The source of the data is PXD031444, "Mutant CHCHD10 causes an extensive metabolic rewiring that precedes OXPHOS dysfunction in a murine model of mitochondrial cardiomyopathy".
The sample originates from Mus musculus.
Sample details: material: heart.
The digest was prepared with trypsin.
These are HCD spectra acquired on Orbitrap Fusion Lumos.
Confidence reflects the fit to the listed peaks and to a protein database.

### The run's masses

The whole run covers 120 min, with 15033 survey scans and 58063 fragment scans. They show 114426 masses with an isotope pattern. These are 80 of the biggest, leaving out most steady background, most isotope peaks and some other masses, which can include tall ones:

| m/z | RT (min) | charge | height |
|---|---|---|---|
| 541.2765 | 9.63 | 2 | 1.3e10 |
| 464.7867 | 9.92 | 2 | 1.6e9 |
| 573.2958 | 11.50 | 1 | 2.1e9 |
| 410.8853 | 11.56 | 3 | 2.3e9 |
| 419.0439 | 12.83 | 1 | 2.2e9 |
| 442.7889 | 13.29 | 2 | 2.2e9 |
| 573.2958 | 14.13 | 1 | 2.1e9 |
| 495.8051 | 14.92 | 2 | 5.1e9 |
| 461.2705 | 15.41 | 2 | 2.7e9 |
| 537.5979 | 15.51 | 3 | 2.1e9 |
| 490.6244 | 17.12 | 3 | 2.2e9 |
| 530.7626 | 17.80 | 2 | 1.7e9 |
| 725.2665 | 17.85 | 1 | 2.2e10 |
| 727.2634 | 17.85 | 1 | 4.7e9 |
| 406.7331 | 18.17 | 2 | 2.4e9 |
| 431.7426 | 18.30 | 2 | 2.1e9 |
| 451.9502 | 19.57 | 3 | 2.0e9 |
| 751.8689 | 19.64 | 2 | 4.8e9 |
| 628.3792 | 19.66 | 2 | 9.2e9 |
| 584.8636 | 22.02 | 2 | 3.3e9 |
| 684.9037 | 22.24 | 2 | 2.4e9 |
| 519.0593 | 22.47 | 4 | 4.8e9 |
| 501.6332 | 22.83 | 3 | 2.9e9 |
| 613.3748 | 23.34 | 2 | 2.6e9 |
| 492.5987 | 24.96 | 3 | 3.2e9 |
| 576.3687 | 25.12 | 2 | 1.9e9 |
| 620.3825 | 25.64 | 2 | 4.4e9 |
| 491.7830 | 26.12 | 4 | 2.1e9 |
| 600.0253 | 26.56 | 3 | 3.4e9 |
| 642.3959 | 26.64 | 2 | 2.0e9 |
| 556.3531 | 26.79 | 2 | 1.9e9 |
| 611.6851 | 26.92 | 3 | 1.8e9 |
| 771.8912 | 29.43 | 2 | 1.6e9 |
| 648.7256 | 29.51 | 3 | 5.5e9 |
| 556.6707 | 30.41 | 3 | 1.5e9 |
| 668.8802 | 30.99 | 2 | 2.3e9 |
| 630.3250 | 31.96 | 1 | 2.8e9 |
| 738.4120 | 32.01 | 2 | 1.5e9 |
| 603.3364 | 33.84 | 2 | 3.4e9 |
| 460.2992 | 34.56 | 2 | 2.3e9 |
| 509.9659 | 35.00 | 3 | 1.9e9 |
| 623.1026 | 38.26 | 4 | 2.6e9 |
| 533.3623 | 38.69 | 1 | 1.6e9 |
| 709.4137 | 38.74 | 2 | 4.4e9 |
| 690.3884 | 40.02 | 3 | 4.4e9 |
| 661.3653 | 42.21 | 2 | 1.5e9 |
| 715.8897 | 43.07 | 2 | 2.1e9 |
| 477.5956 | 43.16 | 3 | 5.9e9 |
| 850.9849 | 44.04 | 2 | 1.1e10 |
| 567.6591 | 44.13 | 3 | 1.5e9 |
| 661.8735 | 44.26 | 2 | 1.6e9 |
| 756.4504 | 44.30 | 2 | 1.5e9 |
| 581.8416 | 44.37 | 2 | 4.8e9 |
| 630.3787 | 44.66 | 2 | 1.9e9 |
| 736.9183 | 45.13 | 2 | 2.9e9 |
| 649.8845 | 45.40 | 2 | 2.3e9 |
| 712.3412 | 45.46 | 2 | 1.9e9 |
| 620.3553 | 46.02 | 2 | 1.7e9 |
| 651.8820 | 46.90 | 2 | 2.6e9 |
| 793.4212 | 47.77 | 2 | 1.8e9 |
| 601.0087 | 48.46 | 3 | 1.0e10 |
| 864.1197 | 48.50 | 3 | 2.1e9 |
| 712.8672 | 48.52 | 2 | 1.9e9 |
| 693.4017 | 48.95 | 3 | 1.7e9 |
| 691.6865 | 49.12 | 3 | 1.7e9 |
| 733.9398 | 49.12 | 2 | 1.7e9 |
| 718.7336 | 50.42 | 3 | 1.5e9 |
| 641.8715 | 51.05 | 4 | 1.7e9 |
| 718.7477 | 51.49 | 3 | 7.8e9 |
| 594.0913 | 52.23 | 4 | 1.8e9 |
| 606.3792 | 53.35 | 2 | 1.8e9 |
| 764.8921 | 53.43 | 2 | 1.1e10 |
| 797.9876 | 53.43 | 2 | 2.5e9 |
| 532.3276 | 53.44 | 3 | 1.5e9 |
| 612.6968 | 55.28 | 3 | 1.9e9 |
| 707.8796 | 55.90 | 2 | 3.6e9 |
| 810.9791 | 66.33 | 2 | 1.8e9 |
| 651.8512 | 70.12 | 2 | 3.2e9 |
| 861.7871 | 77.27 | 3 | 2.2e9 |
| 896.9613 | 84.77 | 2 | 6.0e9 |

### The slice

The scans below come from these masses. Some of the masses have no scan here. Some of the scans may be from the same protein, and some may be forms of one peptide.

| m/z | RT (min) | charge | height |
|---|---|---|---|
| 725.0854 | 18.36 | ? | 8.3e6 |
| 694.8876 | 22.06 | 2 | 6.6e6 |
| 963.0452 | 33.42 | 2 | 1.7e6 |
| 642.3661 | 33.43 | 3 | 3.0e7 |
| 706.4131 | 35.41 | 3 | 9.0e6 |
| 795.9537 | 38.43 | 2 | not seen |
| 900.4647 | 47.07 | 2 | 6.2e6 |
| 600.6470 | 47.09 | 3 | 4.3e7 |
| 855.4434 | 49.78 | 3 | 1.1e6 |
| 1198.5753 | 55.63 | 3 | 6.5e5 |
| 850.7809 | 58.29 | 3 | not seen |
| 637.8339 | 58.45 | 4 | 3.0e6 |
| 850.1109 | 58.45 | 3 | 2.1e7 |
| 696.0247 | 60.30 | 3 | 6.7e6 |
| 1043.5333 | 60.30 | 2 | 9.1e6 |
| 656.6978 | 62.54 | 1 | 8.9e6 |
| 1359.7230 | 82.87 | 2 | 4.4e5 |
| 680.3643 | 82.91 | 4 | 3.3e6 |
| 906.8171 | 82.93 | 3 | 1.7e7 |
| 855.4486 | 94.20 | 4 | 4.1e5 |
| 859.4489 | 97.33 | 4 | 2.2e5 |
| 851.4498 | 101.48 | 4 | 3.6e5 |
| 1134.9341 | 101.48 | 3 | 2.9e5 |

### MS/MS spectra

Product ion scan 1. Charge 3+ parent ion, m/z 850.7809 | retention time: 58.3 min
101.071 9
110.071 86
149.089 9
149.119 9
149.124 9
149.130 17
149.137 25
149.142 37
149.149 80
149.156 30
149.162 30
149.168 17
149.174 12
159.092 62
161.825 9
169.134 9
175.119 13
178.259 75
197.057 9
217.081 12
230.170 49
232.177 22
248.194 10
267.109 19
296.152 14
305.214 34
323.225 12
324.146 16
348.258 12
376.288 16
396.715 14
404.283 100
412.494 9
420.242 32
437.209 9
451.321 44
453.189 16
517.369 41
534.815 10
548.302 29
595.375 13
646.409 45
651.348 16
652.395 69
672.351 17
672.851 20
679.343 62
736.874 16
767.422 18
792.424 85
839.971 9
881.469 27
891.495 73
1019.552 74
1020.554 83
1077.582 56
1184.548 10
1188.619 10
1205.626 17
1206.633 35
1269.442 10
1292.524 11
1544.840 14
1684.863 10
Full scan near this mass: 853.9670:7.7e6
Peptide call: [+304.2071]-DQMLVQWHEPVNDGGSK[+304.2071] with an M+2 precursor 99%
Interpreted peaks:
451.321,y1
595.375,y3
652.395,y4
767.422,y5
881.469,y6
1077.582,y8
1206.633,y9
672.351,y10²⁺
420.242,b1
548.302,b2
679.343,b3
792.424,b4
891.495,b5
1019.552,b6
1205.626,b7
1188.619,b7-NH3
651.348,a3
267.109,internal-HE
296.152,internal-WH-CO
324.146,internal-WH
453.189,internal-WHE
101.071,immonium Q
110.071,immonium H
159.092,immonium W
305.214,tag ion
672.851,y10²⁺ isotope
1020.554,b6 isotope

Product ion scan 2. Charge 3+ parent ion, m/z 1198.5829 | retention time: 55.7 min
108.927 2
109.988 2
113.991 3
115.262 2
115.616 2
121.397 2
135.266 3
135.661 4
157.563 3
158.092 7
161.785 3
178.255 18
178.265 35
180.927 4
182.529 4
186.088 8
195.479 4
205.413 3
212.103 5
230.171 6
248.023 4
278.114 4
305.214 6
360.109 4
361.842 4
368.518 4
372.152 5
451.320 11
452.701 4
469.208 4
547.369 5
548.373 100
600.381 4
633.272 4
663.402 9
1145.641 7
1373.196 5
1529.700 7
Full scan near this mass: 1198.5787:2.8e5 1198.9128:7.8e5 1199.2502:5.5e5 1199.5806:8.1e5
Peptide call: NAADNFSEPSESSGAITARDEIDAPNASLDPK[+304.2071] 90%
Interpreted peaks:
451.320,y1
548.373,y2
663.402,y3
1145.641,y8
1373.196,y24²⁺
186.088,b2
372.152,b4
158.092,a2
212.103,internal-PN
305.214,tag ion

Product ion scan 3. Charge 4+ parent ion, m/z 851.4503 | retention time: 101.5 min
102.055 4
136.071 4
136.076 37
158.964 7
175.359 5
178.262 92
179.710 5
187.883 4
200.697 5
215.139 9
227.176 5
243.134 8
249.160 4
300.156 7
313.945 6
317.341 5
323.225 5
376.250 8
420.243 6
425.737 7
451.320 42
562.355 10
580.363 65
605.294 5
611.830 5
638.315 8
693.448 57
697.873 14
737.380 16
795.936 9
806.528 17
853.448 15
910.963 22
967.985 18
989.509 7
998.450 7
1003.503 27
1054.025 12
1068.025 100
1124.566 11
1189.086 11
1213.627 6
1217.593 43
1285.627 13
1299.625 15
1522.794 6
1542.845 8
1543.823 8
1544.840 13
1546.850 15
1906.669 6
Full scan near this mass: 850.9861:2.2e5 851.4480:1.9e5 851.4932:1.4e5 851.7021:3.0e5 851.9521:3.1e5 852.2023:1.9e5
Peptide call: [+304.2071]-DSMVLTWTRPVDDGGAEIEGYILEK[+304.2071] 99%
Interpreted peaks:
451.320,y1
580.363,y2
693.448,y3
806.528,y4
420.243,b1
638.315,b3
737.380,b4
697.873,b9²⁺
795.936,b11²⁺
853.448,b12²⁺
910.963,b13²⁺
967.985,b15²⁺
1003.503,b16²⁺
1068.025,b17²⁺
1124.566,b18²⁺
1189.086,b19²⁺
1217.593,b20²⁺
562.355,y2-H2O
215.139,internal-LT
227.176,internal-IL
243.134,internal-EI
300.156,internal-IEG
102.055,immonium E
136.076,immonium Y

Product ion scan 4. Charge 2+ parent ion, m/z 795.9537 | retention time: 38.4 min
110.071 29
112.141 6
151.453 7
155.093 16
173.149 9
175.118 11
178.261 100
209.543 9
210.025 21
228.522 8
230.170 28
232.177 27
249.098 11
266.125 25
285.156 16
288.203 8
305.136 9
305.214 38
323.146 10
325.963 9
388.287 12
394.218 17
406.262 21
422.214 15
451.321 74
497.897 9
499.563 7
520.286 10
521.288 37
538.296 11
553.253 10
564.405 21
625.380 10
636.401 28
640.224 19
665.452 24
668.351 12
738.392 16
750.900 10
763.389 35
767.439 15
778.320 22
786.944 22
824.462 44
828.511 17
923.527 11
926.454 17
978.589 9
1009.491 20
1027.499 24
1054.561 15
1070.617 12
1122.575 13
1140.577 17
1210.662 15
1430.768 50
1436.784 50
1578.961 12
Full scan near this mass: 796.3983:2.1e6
Peptide call: [+304.2071]-TDGGQYTLK[+304.2071] 99%
Interpreted peaks:
451.321,y1
564.405,y2
665.452,y3
828.511,y4
1070.617,y7
406.262,b1
521.288,b2
763.389,b5
926.454,b6
1027.499,b7
1140.577,b8
1009.491,b7-H2O
1122.575,b8-H2O
786.944,p-H2O²⁺
305.214,tag ion

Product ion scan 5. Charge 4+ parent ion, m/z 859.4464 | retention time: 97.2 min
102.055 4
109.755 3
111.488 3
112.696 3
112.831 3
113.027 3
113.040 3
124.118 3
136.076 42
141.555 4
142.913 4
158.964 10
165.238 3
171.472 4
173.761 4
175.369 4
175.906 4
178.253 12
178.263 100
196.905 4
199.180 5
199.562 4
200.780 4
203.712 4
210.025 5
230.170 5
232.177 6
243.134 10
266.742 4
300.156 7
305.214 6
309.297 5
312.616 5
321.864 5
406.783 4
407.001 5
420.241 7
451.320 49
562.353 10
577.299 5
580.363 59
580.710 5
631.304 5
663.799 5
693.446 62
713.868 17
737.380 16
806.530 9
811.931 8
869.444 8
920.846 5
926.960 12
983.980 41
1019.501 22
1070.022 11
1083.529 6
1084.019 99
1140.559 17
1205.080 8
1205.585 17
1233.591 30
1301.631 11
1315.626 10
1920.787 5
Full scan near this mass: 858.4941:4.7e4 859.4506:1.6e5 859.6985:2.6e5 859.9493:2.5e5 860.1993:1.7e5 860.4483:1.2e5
Against scan 3, the neutral mass is about 31.98 Da heavier. Recurring here: scan 3's b1, b4, y1, y2, y3 and y4. Shifted by that mass, divided by the ion's charge: scan 3's b9²⁺ to 713.868, b11²⁺ to 811.931, b12²⁺ to 869.444, b13²⁺ to 926.960, b15²⁺ to 983.980.
Peptide call: [+304.2071]-DSMVLTW[+31.9898]TRPVDDGGAEIEGYILEK[+304.2071] 80%
Interpreted peaks:
451.320,y1
580.363,y2
693.446,y3
806.530,y4
420.241,b1
737.380,b4
713.868,b9²⁺
811.931,b11²⁺
869.444,b12²⁺
926.960,b13²⁺
983.980,b15²⁺
1019.501,b16²⁺
1084.019,b17²⁺
1140.559,b18²⁺
1205.080,b19²⁺
1233.591,b20²⁺
562.353,y2-H2O
243.134,internal-EI
300.156,internal-IEG
102.055,immonium E
136.076,immonium Y
305.214,tag ion
1205.585,b19²⁺ isotope

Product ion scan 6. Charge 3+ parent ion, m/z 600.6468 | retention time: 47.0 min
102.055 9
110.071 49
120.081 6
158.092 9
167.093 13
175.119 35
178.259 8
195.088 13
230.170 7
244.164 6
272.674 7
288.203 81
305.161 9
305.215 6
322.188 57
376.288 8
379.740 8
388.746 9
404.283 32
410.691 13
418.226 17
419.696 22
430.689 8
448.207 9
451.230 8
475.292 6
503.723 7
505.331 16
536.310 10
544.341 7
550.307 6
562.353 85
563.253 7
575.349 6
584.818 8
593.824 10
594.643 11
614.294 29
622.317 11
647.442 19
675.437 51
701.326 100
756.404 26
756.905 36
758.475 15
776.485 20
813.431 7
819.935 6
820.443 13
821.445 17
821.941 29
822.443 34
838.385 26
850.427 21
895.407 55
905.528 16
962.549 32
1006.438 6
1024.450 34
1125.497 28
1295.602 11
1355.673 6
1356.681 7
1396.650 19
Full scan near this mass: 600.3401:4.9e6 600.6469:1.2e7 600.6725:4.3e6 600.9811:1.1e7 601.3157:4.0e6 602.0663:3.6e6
Peptide call: [+304.2071]-VTGLTEGHSYEFR 99%
Interpreted peaks:
175.119,y1
322.188,y2
451.230,y3
614.294,y4
701.326,y5
838.385,y6
419.696,y6²⁺
895.407,y7
448.207,y7²⁺
1024.450,y8
1125.497,y9
563.253,y9²⁺
1295.602,y11
1396.650,y12
404.283,b1
505.331,b2
562.353,b3
675.437,b4
776.485,b5
905.528,b6
962.549,b7
550.307,b8²⁺
593.824,b9²⁺
158.092,y1-NH3
305.161,y2-NH3
410.691,y6-H2O²⁺
1006.438,y8-H2O
503.723,y8-H2O²⁺
544.341,b3-H2O
758.475,b5-H2O
584.818,b9-H2O²⁺
376.288,a1
647.442,a4
594.643,p-H2O³⁺
167.093,internal-GH-CO
195.088,internal-GH
102.055,immonium E
110.071,immonium H
120.081,immonium F
305.215,tag ion

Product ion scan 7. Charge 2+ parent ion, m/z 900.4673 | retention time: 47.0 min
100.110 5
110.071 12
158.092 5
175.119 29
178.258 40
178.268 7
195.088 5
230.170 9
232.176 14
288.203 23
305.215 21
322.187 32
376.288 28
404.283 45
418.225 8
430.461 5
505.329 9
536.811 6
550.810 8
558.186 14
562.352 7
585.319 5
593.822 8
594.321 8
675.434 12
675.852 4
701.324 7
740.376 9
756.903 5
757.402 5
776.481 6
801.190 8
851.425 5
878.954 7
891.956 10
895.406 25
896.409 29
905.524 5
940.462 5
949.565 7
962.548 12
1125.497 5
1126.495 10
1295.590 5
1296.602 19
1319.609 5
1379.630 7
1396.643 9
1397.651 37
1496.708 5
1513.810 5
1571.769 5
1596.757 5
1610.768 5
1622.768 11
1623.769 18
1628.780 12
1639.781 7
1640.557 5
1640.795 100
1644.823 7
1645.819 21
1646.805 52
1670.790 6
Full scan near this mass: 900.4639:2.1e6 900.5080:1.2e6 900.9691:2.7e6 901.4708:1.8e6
The same neutral mass as scan 6, in a different charge state and at about the same time. The peaks in common include that scan's b9²⁺, y1, y2, y5, y7, y9, y11 and y12.
Peptide call: [+304.2071]-VTGLTEGHSYEFR 99%
Interpreted peaks:
175.119,y1
322.187,y2
701.324,y5
895.406,y7
1125.497,y9
1295.590,y11
1396.643,y12
404.283,b1
505.329,b2
562.352,b3
675.434,b4
776.481,b5
905.524,b6
962.548,b7
593.822,b9²⁺
158.092,y1-NH3
1379.630,y12-NH3
376.288,a1
891.956,p-NH3²⁺
110.071,immonium H
305.215,tag ion
594.321,b9²⁺ isotope

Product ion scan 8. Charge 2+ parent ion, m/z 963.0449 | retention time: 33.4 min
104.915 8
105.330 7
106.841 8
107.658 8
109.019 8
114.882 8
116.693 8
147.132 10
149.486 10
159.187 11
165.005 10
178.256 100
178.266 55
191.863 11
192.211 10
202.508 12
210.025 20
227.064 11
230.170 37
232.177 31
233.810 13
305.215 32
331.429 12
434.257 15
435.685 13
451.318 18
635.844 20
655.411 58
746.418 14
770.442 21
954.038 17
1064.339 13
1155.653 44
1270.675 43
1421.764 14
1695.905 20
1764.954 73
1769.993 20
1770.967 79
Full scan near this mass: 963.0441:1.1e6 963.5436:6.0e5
Peptide call: [+304.2071]-ESSK[+304.2071]DDFGK[+304.2071] 95%
Interpreted peaks:
451.318,y1
655.411,y3
770.442,y4
746.418,y8²⁺
434.257,b1
1155.653,b5
1270.675,b6
635.844,b6²⁺
954.038,p-H2O²⁺
305.215,tag ion

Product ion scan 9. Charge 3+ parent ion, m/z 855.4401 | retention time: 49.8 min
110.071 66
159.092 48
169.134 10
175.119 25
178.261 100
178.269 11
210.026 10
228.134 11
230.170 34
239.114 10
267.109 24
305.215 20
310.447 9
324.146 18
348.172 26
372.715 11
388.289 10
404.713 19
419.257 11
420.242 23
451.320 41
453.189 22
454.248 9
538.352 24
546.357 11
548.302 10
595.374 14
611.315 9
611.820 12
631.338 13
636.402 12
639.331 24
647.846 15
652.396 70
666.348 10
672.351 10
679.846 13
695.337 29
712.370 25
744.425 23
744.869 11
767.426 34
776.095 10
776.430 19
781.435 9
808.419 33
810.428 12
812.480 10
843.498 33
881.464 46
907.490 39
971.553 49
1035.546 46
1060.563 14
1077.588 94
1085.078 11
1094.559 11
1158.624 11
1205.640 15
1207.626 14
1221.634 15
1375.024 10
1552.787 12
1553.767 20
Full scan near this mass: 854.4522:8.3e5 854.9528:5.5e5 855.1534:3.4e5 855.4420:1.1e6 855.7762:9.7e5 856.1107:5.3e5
Peptide call: [+304.2071]-DQM[+15.9949]LVQWHEPVNDGGSK[+304.2071] 99%
Interpreted peaks:
451.320,y1
538.352,y2
595.374,y3
652.396,y4
767.426,y5
881.464,y6
1077.588,y8
672.351,y10²⁺
420.242,b1
548.302,b2
695.337,b3
808.419,b4
907.490,b5
1035.546,b6
1221.634,b7
679.846,b8²⁺
1060.563,y8-NH3
631.338,b3-CH4SO
744.425,b4-CH4SO
971.553,b6-CH4SO
228.134,internal-VQ
239.114,internal-HE-CO
267.109,internal-HE
324.146,internal-WH
453.189,internal-WHE
110.071,immonium H
159.092,immonium W
305.215,tag ion

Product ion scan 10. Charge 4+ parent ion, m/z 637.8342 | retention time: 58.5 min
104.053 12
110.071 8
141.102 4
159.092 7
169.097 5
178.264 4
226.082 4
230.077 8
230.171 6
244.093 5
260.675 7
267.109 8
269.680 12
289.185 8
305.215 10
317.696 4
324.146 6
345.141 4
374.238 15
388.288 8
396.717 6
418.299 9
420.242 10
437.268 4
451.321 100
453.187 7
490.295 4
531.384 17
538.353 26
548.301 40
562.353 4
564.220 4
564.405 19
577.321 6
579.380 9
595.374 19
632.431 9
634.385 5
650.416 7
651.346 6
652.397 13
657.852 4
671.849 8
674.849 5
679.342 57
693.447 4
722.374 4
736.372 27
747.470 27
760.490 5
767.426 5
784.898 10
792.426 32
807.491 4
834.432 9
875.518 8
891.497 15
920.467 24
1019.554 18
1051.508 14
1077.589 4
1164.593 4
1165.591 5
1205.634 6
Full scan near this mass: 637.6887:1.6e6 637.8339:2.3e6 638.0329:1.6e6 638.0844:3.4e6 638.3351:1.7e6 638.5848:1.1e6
Against scan 9, this peptide measures about 15.99 Da lighter. Recurring here: scan 9's b1, b2, y1, y2, y3, y4, y5 and y8. Moved by the same mass: scan 9's b3 to 679.342, b4 to 792.426, b5 to 891.497, b6 to 1019.554, b7 to 1205.634.
Peptide call: [+304.2071]-DQMLVQWHEPVNDGGSK[+304.2071] 99%
Interpreted peaks:
451.321,y1
538.353,y2
269.680,y2²⁺
595.374,y3
652.397,y4
767.426,y5
1077.589,y8
420.242,b1
548.301,b2
679.342,b3
792.426,b4
891.497,b5
1019.554,b6
1205.634,b7
671.849,b8²⁺
736.372,b9²⁺
784.898,b10²⁺
834.432,b11²⁺
260.675,y2-H2O²⁺
289.185,y3-H2O²⁺
634.385,y4-H2O
317.696,y4-H2O²⁺
651.346,a3
230.077,internal-ND
267.109,internal-HE
324.146,internal-WH
453.187,internal-WHE
104.053,immonium M
110.071,immonium H
159.092,immonium W
305.215,tag ion

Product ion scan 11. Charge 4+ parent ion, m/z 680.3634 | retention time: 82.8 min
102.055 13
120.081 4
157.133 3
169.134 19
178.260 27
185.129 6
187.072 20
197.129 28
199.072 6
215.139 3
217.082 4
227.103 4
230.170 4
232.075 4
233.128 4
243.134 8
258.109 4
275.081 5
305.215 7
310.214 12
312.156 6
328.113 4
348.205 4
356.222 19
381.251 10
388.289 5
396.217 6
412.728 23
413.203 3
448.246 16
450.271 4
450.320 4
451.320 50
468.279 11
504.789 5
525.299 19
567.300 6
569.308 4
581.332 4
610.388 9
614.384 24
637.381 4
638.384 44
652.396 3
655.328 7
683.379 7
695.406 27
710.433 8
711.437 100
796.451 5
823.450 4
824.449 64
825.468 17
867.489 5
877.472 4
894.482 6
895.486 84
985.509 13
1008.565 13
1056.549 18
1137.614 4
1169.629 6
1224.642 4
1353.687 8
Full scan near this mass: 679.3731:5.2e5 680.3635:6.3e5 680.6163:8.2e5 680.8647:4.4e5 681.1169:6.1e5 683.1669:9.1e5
Peptide call: [+304.2071]-YGIGEALESEPVIAC[+57.0215]NPYK[+304.2071] 99%
Interpreted peaks:
451.320,y1
614.384,y2
711.437,y3
356.222,y3²⁺
985.509,y5
1056.549,y6
1169.629,y7
683.379,y9²⁺
468.279,b1
525.299,b2
638.384,b3
695.406,b4
824.449,b5
895.486,b6
1008.565,b7
1137.614,b8
1224.642,b9
1353.687,b10
877.472,b6-H2O
610.388,a3
796.451,a5
867.489,a6
157.133,internal-AL-CO
169.134,internal-PV-CO
185.129,internal-AL
187.072,internal-GE
197.129,internal-PV
199.072,internal-ES-H2O
215.139,internal-LE-CO
217.082,internal-ES
227.103,internal-EP
232.075,internal-AC[+57.0215]
243.134,internal-LE
258.109,internal-GEA
275.081,internal-C[+57.0215]N
310.214,internal-PVI
381.251,internal-PVIA
413.203,internal-SEPV
655.328,internal-PVIAC[+57.0215]N
102.055,immonium E
305.215,tag ion

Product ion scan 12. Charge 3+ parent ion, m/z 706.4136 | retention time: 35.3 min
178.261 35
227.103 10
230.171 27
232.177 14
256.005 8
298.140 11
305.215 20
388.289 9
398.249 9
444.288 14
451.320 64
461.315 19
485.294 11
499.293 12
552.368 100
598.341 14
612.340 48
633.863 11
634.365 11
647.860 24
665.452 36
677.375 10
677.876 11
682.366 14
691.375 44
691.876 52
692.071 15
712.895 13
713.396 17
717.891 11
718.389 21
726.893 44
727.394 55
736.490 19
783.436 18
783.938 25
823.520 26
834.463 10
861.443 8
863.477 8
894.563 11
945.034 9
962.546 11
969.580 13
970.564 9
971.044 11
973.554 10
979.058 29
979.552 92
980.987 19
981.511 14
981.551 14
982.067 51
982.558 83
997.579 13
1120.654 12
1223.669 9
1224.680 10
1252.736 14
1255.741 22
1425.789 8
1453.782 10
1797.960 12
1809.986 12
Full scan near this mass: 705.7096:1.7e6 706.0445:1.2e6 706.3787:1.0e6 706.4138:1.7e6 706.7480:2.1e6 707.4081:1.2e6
Peptide call: [+304.2071]-RPGPPSTPEASAITK[+304.2071] 99%
Interpreted peaks:
451.320,y1
552.368,y2
665.452,y3
736.490,y4
823.520,y5
894.563,y6
1120.654,y8
461.315,b1
997.579,b7
499.293,b7²⁺
1223.669,b9
612.340,b9²⁺
647.860,b10²⁺
691.375,b11²⁺
726.893,b12²⁺
783.436,b13²⁺
682.366,b11-H2O²⁺
717.891,b12-H2O²⁺
969.580,a7
227.103,internal-PE
298.140,internal-PEA
305.215,tag ion
691.876,b11²⁺ isotope
727.394,b12²⁺ isotope
783.938,b13²⁺ isotope
1224.680,b9 isotope

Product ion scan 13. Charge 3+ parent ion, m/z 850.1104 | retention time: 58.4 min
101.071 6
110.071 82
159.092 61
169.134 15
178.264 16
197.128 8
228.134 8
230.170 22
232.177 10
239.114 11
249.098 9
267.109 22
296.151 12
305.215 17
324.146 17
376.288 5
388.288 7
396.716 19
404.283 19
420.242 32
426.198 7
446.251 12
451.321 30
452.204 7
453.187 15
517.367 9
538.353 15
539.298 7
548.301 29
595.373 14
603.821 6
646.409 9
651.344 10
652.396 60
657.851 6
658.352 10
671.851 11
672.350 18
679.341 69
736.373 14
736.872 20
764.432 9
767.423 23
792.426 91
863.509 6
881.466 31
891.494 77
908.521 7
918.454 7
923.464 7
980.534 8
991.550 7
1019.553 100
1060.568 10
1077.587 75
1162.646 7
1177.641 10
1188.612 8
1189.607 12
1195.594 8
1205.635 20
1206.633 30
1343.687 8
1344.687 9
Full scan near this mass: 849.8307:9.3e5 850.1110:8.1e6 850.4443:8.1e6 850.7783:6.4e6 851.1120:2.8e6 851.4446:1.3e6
The same neutral mass as scan 10, in a different charge state and at about the same time. Recurring here: that scan's b8²⁺, b9²⁺, y1, y2, y3, y4, y5 and y8.
Peptide call: [+304.2071]-DQMLVQWHEPVNDGGSK[+304.2071] 99%
Interpreted peaks:
451.321,y1
538.353,y2
595.373,y3
652.396,y4
767.423,y5
881.466,y6
980.534,y7
1077.587,y8
539.298,y8²⁺
1206.633,y9
603.821,y9²⁺
1343.687,y10
672.350,y10²⁺
420.242,b1
548.301,b2
679.341,b3
792.426,b4
891.494,b5
1019.553,b6
1205.635,b7
671.851,b8²⁺
736.373,b9²⁺
1060.568,y8-NH3
1189.607,y9-NH3
1188.612,b7-NH3
651.344,a3
764.432,a4
1177.641,a7
169.134,internal-PV-CO
197.128,internal-PV
228.134,internal-VQ
239.114,internal-HE-CO
249.098,internal-HE-H2O
267.109,internal-HE
296.151,internal-WH-CO
324.146,internal-WH
426.198,internal-PVND
452.204,internal-QWH
453.187,internal-WHE
101.071,immonium Q
110.071,immonium H
159.092,immonium W
305.215,tag ion
736.872,b9²⁺ isotope
1344.687,y10 isotope

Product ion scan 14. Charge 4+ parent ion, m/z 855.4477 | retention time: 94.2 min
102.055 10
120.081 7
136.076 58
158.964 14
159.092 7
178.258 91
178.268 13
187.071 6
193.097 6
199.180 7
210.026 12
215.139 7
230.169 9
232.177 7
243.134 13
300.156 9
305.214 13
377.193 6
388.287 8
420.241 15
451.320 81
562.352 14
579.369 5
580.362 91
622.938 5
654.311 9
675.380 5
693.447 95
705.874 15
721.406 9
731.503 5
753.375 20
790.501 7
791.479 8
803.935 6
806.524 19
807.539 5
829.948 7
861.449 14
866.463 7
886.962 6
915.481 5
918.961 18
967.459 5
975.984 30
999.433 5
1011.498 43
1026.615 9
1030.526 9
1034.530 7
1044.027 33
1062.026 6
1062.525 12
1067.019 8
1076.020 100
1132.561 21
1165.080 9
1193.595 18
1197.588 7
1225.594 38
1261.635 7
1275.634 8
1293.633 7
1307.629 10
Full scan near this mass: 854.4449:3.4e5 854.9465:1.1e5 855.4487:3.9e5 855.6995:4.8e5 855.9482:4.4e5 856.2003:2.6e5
Relative to scan 3, the neutral mass is about 15.99 Da heavier. The peaks in common include scan 3's b1, y1, y2, y3 and y4. Moved by the same mass, divided by the ion's charge: that scan's b3 to 654.311, b4 to 753.375, b9²⁺ to 705.874, b11²⁺ to 803.935, b12²⁺ to 861.449.
Peptide call: [+304.2071]-DSM[+15.9949]VLTWTRPVDDGGAEIEGYILEK[+304.2071] 99%
Interpreted peaks:
451.320,y1
580.362,y2
693.447,y3
806.524,y4
1026.615,y6
420.241,b1
654.311,b3
753.375,b4
866.463,b5
705.874,b9²⁺
803.935,b11²⁺
861.449,b12²⁺
918.961,b13²⁺
975.984,b15²⁺
1011.498,b16²⁺
1076.020,b17²⁺
1132.561,b18²⁺
1225.594,b20²⁺
562.352,y2-H2O
967.459,b15-NH3²⁺
1067.019,b17-H2O²⁺
187.071,internal-EG
215.139,internal-LT
243.134,internal-EI
300.156,internal-IEG
102.055,immonium E
136.076,immonium Y
159.092,immonium W
305.214,tag ion

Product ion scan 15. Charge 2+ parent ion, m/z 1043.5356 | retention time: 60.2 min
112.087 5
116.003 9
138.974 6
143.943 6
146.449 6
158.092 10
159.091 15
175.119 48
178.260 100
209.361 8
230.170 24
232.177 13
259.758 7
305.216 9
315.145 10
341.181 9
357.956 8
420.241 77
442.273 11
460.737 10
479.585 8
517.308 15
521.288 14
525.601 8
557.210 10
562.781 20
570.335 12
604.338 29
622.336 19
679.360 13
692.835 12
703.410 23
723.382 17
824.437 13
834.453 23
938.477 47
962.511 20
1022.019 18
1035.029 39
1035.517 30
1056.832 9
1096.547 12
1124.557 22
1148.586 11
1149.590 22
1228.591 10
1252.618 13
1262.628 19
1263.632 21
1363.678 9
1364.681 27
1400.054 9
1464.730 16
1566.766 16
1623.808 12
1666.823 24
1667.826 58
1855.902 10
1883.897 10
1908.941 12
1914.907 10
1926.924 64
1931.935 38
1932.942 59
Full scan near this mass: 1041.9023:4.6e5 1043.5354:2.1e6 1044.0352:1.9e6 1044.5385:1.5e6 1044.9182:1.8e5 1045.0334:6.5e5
Peptide call: [+304.2071]-DTTTTNWQMVSATVAR 99%
Interpreted peaks:
175.119,y1
517.308,y5
604.338,y6
703.410,y7
834.453,y8
962.511,y9
1148.586,y10
1262.628,y11
1363.678,y12
1464.730,y13
1666.823,y15
420.241,b1
521.288,b2
622.336,b3
723.382,b4
824.437,b5
938.477,b6
1124.557,b7
1252.618,b8
158.092,y1-NH3
1035.029,p-NH3²⁺
315.145,internal-WQ
112.087,immonium R-NH3
159.091,immonium W
305.216,tag ion
1263.632,y11 isotope

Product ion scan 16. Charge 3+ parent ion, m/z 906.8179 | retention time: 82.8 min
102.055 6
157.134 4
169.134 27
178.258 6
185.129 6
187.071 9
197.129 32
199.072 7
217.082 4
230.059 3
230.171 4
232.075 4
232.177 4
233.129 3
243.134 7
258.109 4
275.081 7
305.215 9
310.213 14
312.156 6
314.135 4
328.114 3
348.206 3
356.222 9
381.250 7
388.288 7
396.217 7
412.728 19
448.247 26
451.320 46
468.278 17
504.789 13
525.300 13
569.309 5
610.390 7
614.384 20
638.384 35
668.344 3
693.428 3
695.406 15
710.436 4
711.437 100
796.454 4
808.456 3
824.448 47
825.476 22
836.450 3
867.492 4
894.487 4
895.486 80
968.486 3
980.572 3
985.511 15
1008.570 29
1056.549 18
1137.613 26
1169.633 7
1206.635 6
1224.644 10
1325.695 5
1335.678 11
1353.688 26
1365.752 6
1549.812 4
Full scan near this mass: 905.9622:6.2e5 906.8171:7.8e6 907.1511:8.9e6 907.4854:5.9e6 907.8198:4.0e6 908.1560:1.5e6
Same neutral mass as scan 11, in a different charge state and at about the same time. The peaks in common include scan 11's b10, y1, y2, y3, y3²⁺, y5, y6 and y7.
Peptide call: [+304.2071]-YGIGEALESEPVIAC[+57.0215]NPYK[+304.2071] 99%
Interpreted peaks:
451.320,y1
614.384,y2
711.437,y3
356.222,y3²⁺
825.476,y4
985.511,y5
1056.549,y6
1169.633,y7
1365.752,y9
468.278,b1
525.300,b2
638.384,b3
695.406,b4
824.448,b5
895.486,b6
1008.570,b7
1137.613,b8
1224.644,b9
1353.688,b10
1549.812,b12
693.428,y3-H2O
808.456,y4-NH3
968.486,y5-NH3
1206.635,b9-H2O
1335.678,b10-H2O
610.390,a3
796.454,a5
867.492,a6
980.572,a7
1325.695,a10
157.134,internal-AL-CO
169.134,internal-PV-CO
185.129,internal-AL
187.071,internal-GE
197.129,internal-PV
199.072,internal-ES-H2O
217.082,internal-ES
232.075,internal-AC[+57.0215]
243.134,internal-LE
258.109,internal-GEA
275.081,internal-C[+57.0215]N
310.213,internal-PVI
314.135,internal-SEP
381.250,internal-PVIA
102.055,immonium E
305.215,tag ion

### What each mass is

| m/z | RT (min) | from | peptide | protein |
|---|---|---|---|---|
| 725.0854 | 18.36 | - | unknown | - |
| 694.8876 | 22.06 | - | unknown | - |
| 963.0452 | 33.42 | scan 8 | [+304.2071]-ESSK[+304.2071]DDFGK[+304.2071] | Ttn |
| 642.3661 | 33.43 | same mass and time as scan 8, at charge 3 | [+304.2071]-ESSK[+304.2071]DDFGK[+304.2071] | Ttn |
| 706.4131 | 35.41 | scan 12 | [+304.2071]-RPGPPSTPEASAITK[+304.2071] | Ttn |
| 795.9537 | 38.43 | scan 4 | [+304.2071]-TDGGQYTLK[+304.2071] | Ttn |
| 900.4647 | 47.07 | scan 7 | [+304.2071]-VTGLTEGHSYEFR | Ttn |
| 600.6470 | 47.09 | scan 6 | [+304.2071]-VTGLTEGHSYEFR | Ttn |
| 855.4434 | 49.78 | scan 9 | [+304.2071]-DQM[+15.9949]LVQWHEPVNDGGSK[+304.2071] | Ttn |
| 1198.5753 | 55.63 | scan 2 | NAADNFSEPSESSGAITARDEIDAPNASLDPK[+304.2071] | Ttn |
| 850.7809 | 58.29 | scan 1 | [+304.2071]-DQMLVQWHEPVNDGGSK[+304.2071] with an M+2 precursor | Ttn |
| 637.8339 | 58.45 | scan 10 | [+304.2071]-DQMLVQWHEPVNDGGSK[+304.2071] | Ttn |
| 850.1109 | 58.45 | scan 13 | [+304.2071]-DQMLVQWHEPVNDGGSK[+304.2071] | Ttn |
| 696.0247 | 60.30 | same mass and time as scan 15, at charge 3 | [+304.2071]-DTTTTNWQMVSATVAR | Ttn |
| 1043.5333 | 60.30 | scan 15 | [+304.2071]-DTTTTNWQMVSATVAR | Ttn |
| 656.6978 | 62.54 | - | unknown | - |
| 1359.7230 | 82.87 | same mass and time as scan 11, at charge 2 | [+304.2071]-YGIGEALESEPVIAC[+57.0215]NPYK[+304.2071] | Ttn |
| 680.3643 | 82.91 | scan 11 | [+304.2071]-YGIGEALESEPVIAC[+57.0215]NPYK[+304.2071] | Ttn |
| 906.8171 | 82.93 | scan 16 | [+304.2071]-YGIGEALESEPVIAC[+57.0215]NPYK[+304.2071] | Ttn |
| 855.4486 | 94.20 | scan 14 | [+304.2071]-DSM[+15.9949]VLTWTRPVDDGGAEIEGYILEK[+304.2071] | Ttn |
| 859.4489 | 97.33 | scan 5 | [+304.2071]-DSMVLTW[+31.9898]TRPVDDGGAEIEGYILEK[+304.2071] (uncertain) | Ttn, if the peptide is right |
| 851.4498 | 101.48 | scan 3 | [+304.2071]-DSMVLTWTRPVDDGGAEIEGYILEK[+304.2071] | Ttn |
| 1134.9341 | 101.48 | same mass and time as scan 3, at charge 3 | [+304.2071]-DSMVLTWTRPVDDGGAEIEGYILEK[+304.2071] | Ttn |

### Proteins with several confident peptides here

- Scans 1, 2, 3, 4, 6, 7, 8, 9, 10, 11, 12, 13, 14, 15 and 16: 9 peptides of Titin (Ttn, A2ASS6). These scans cover residues 26162-26170, 26235-26250, 26308-26324, 26470-26501, 26563-26571, 26671-26729 and 26752-26764 of its 35213 residues. Scan 5 may belong here too.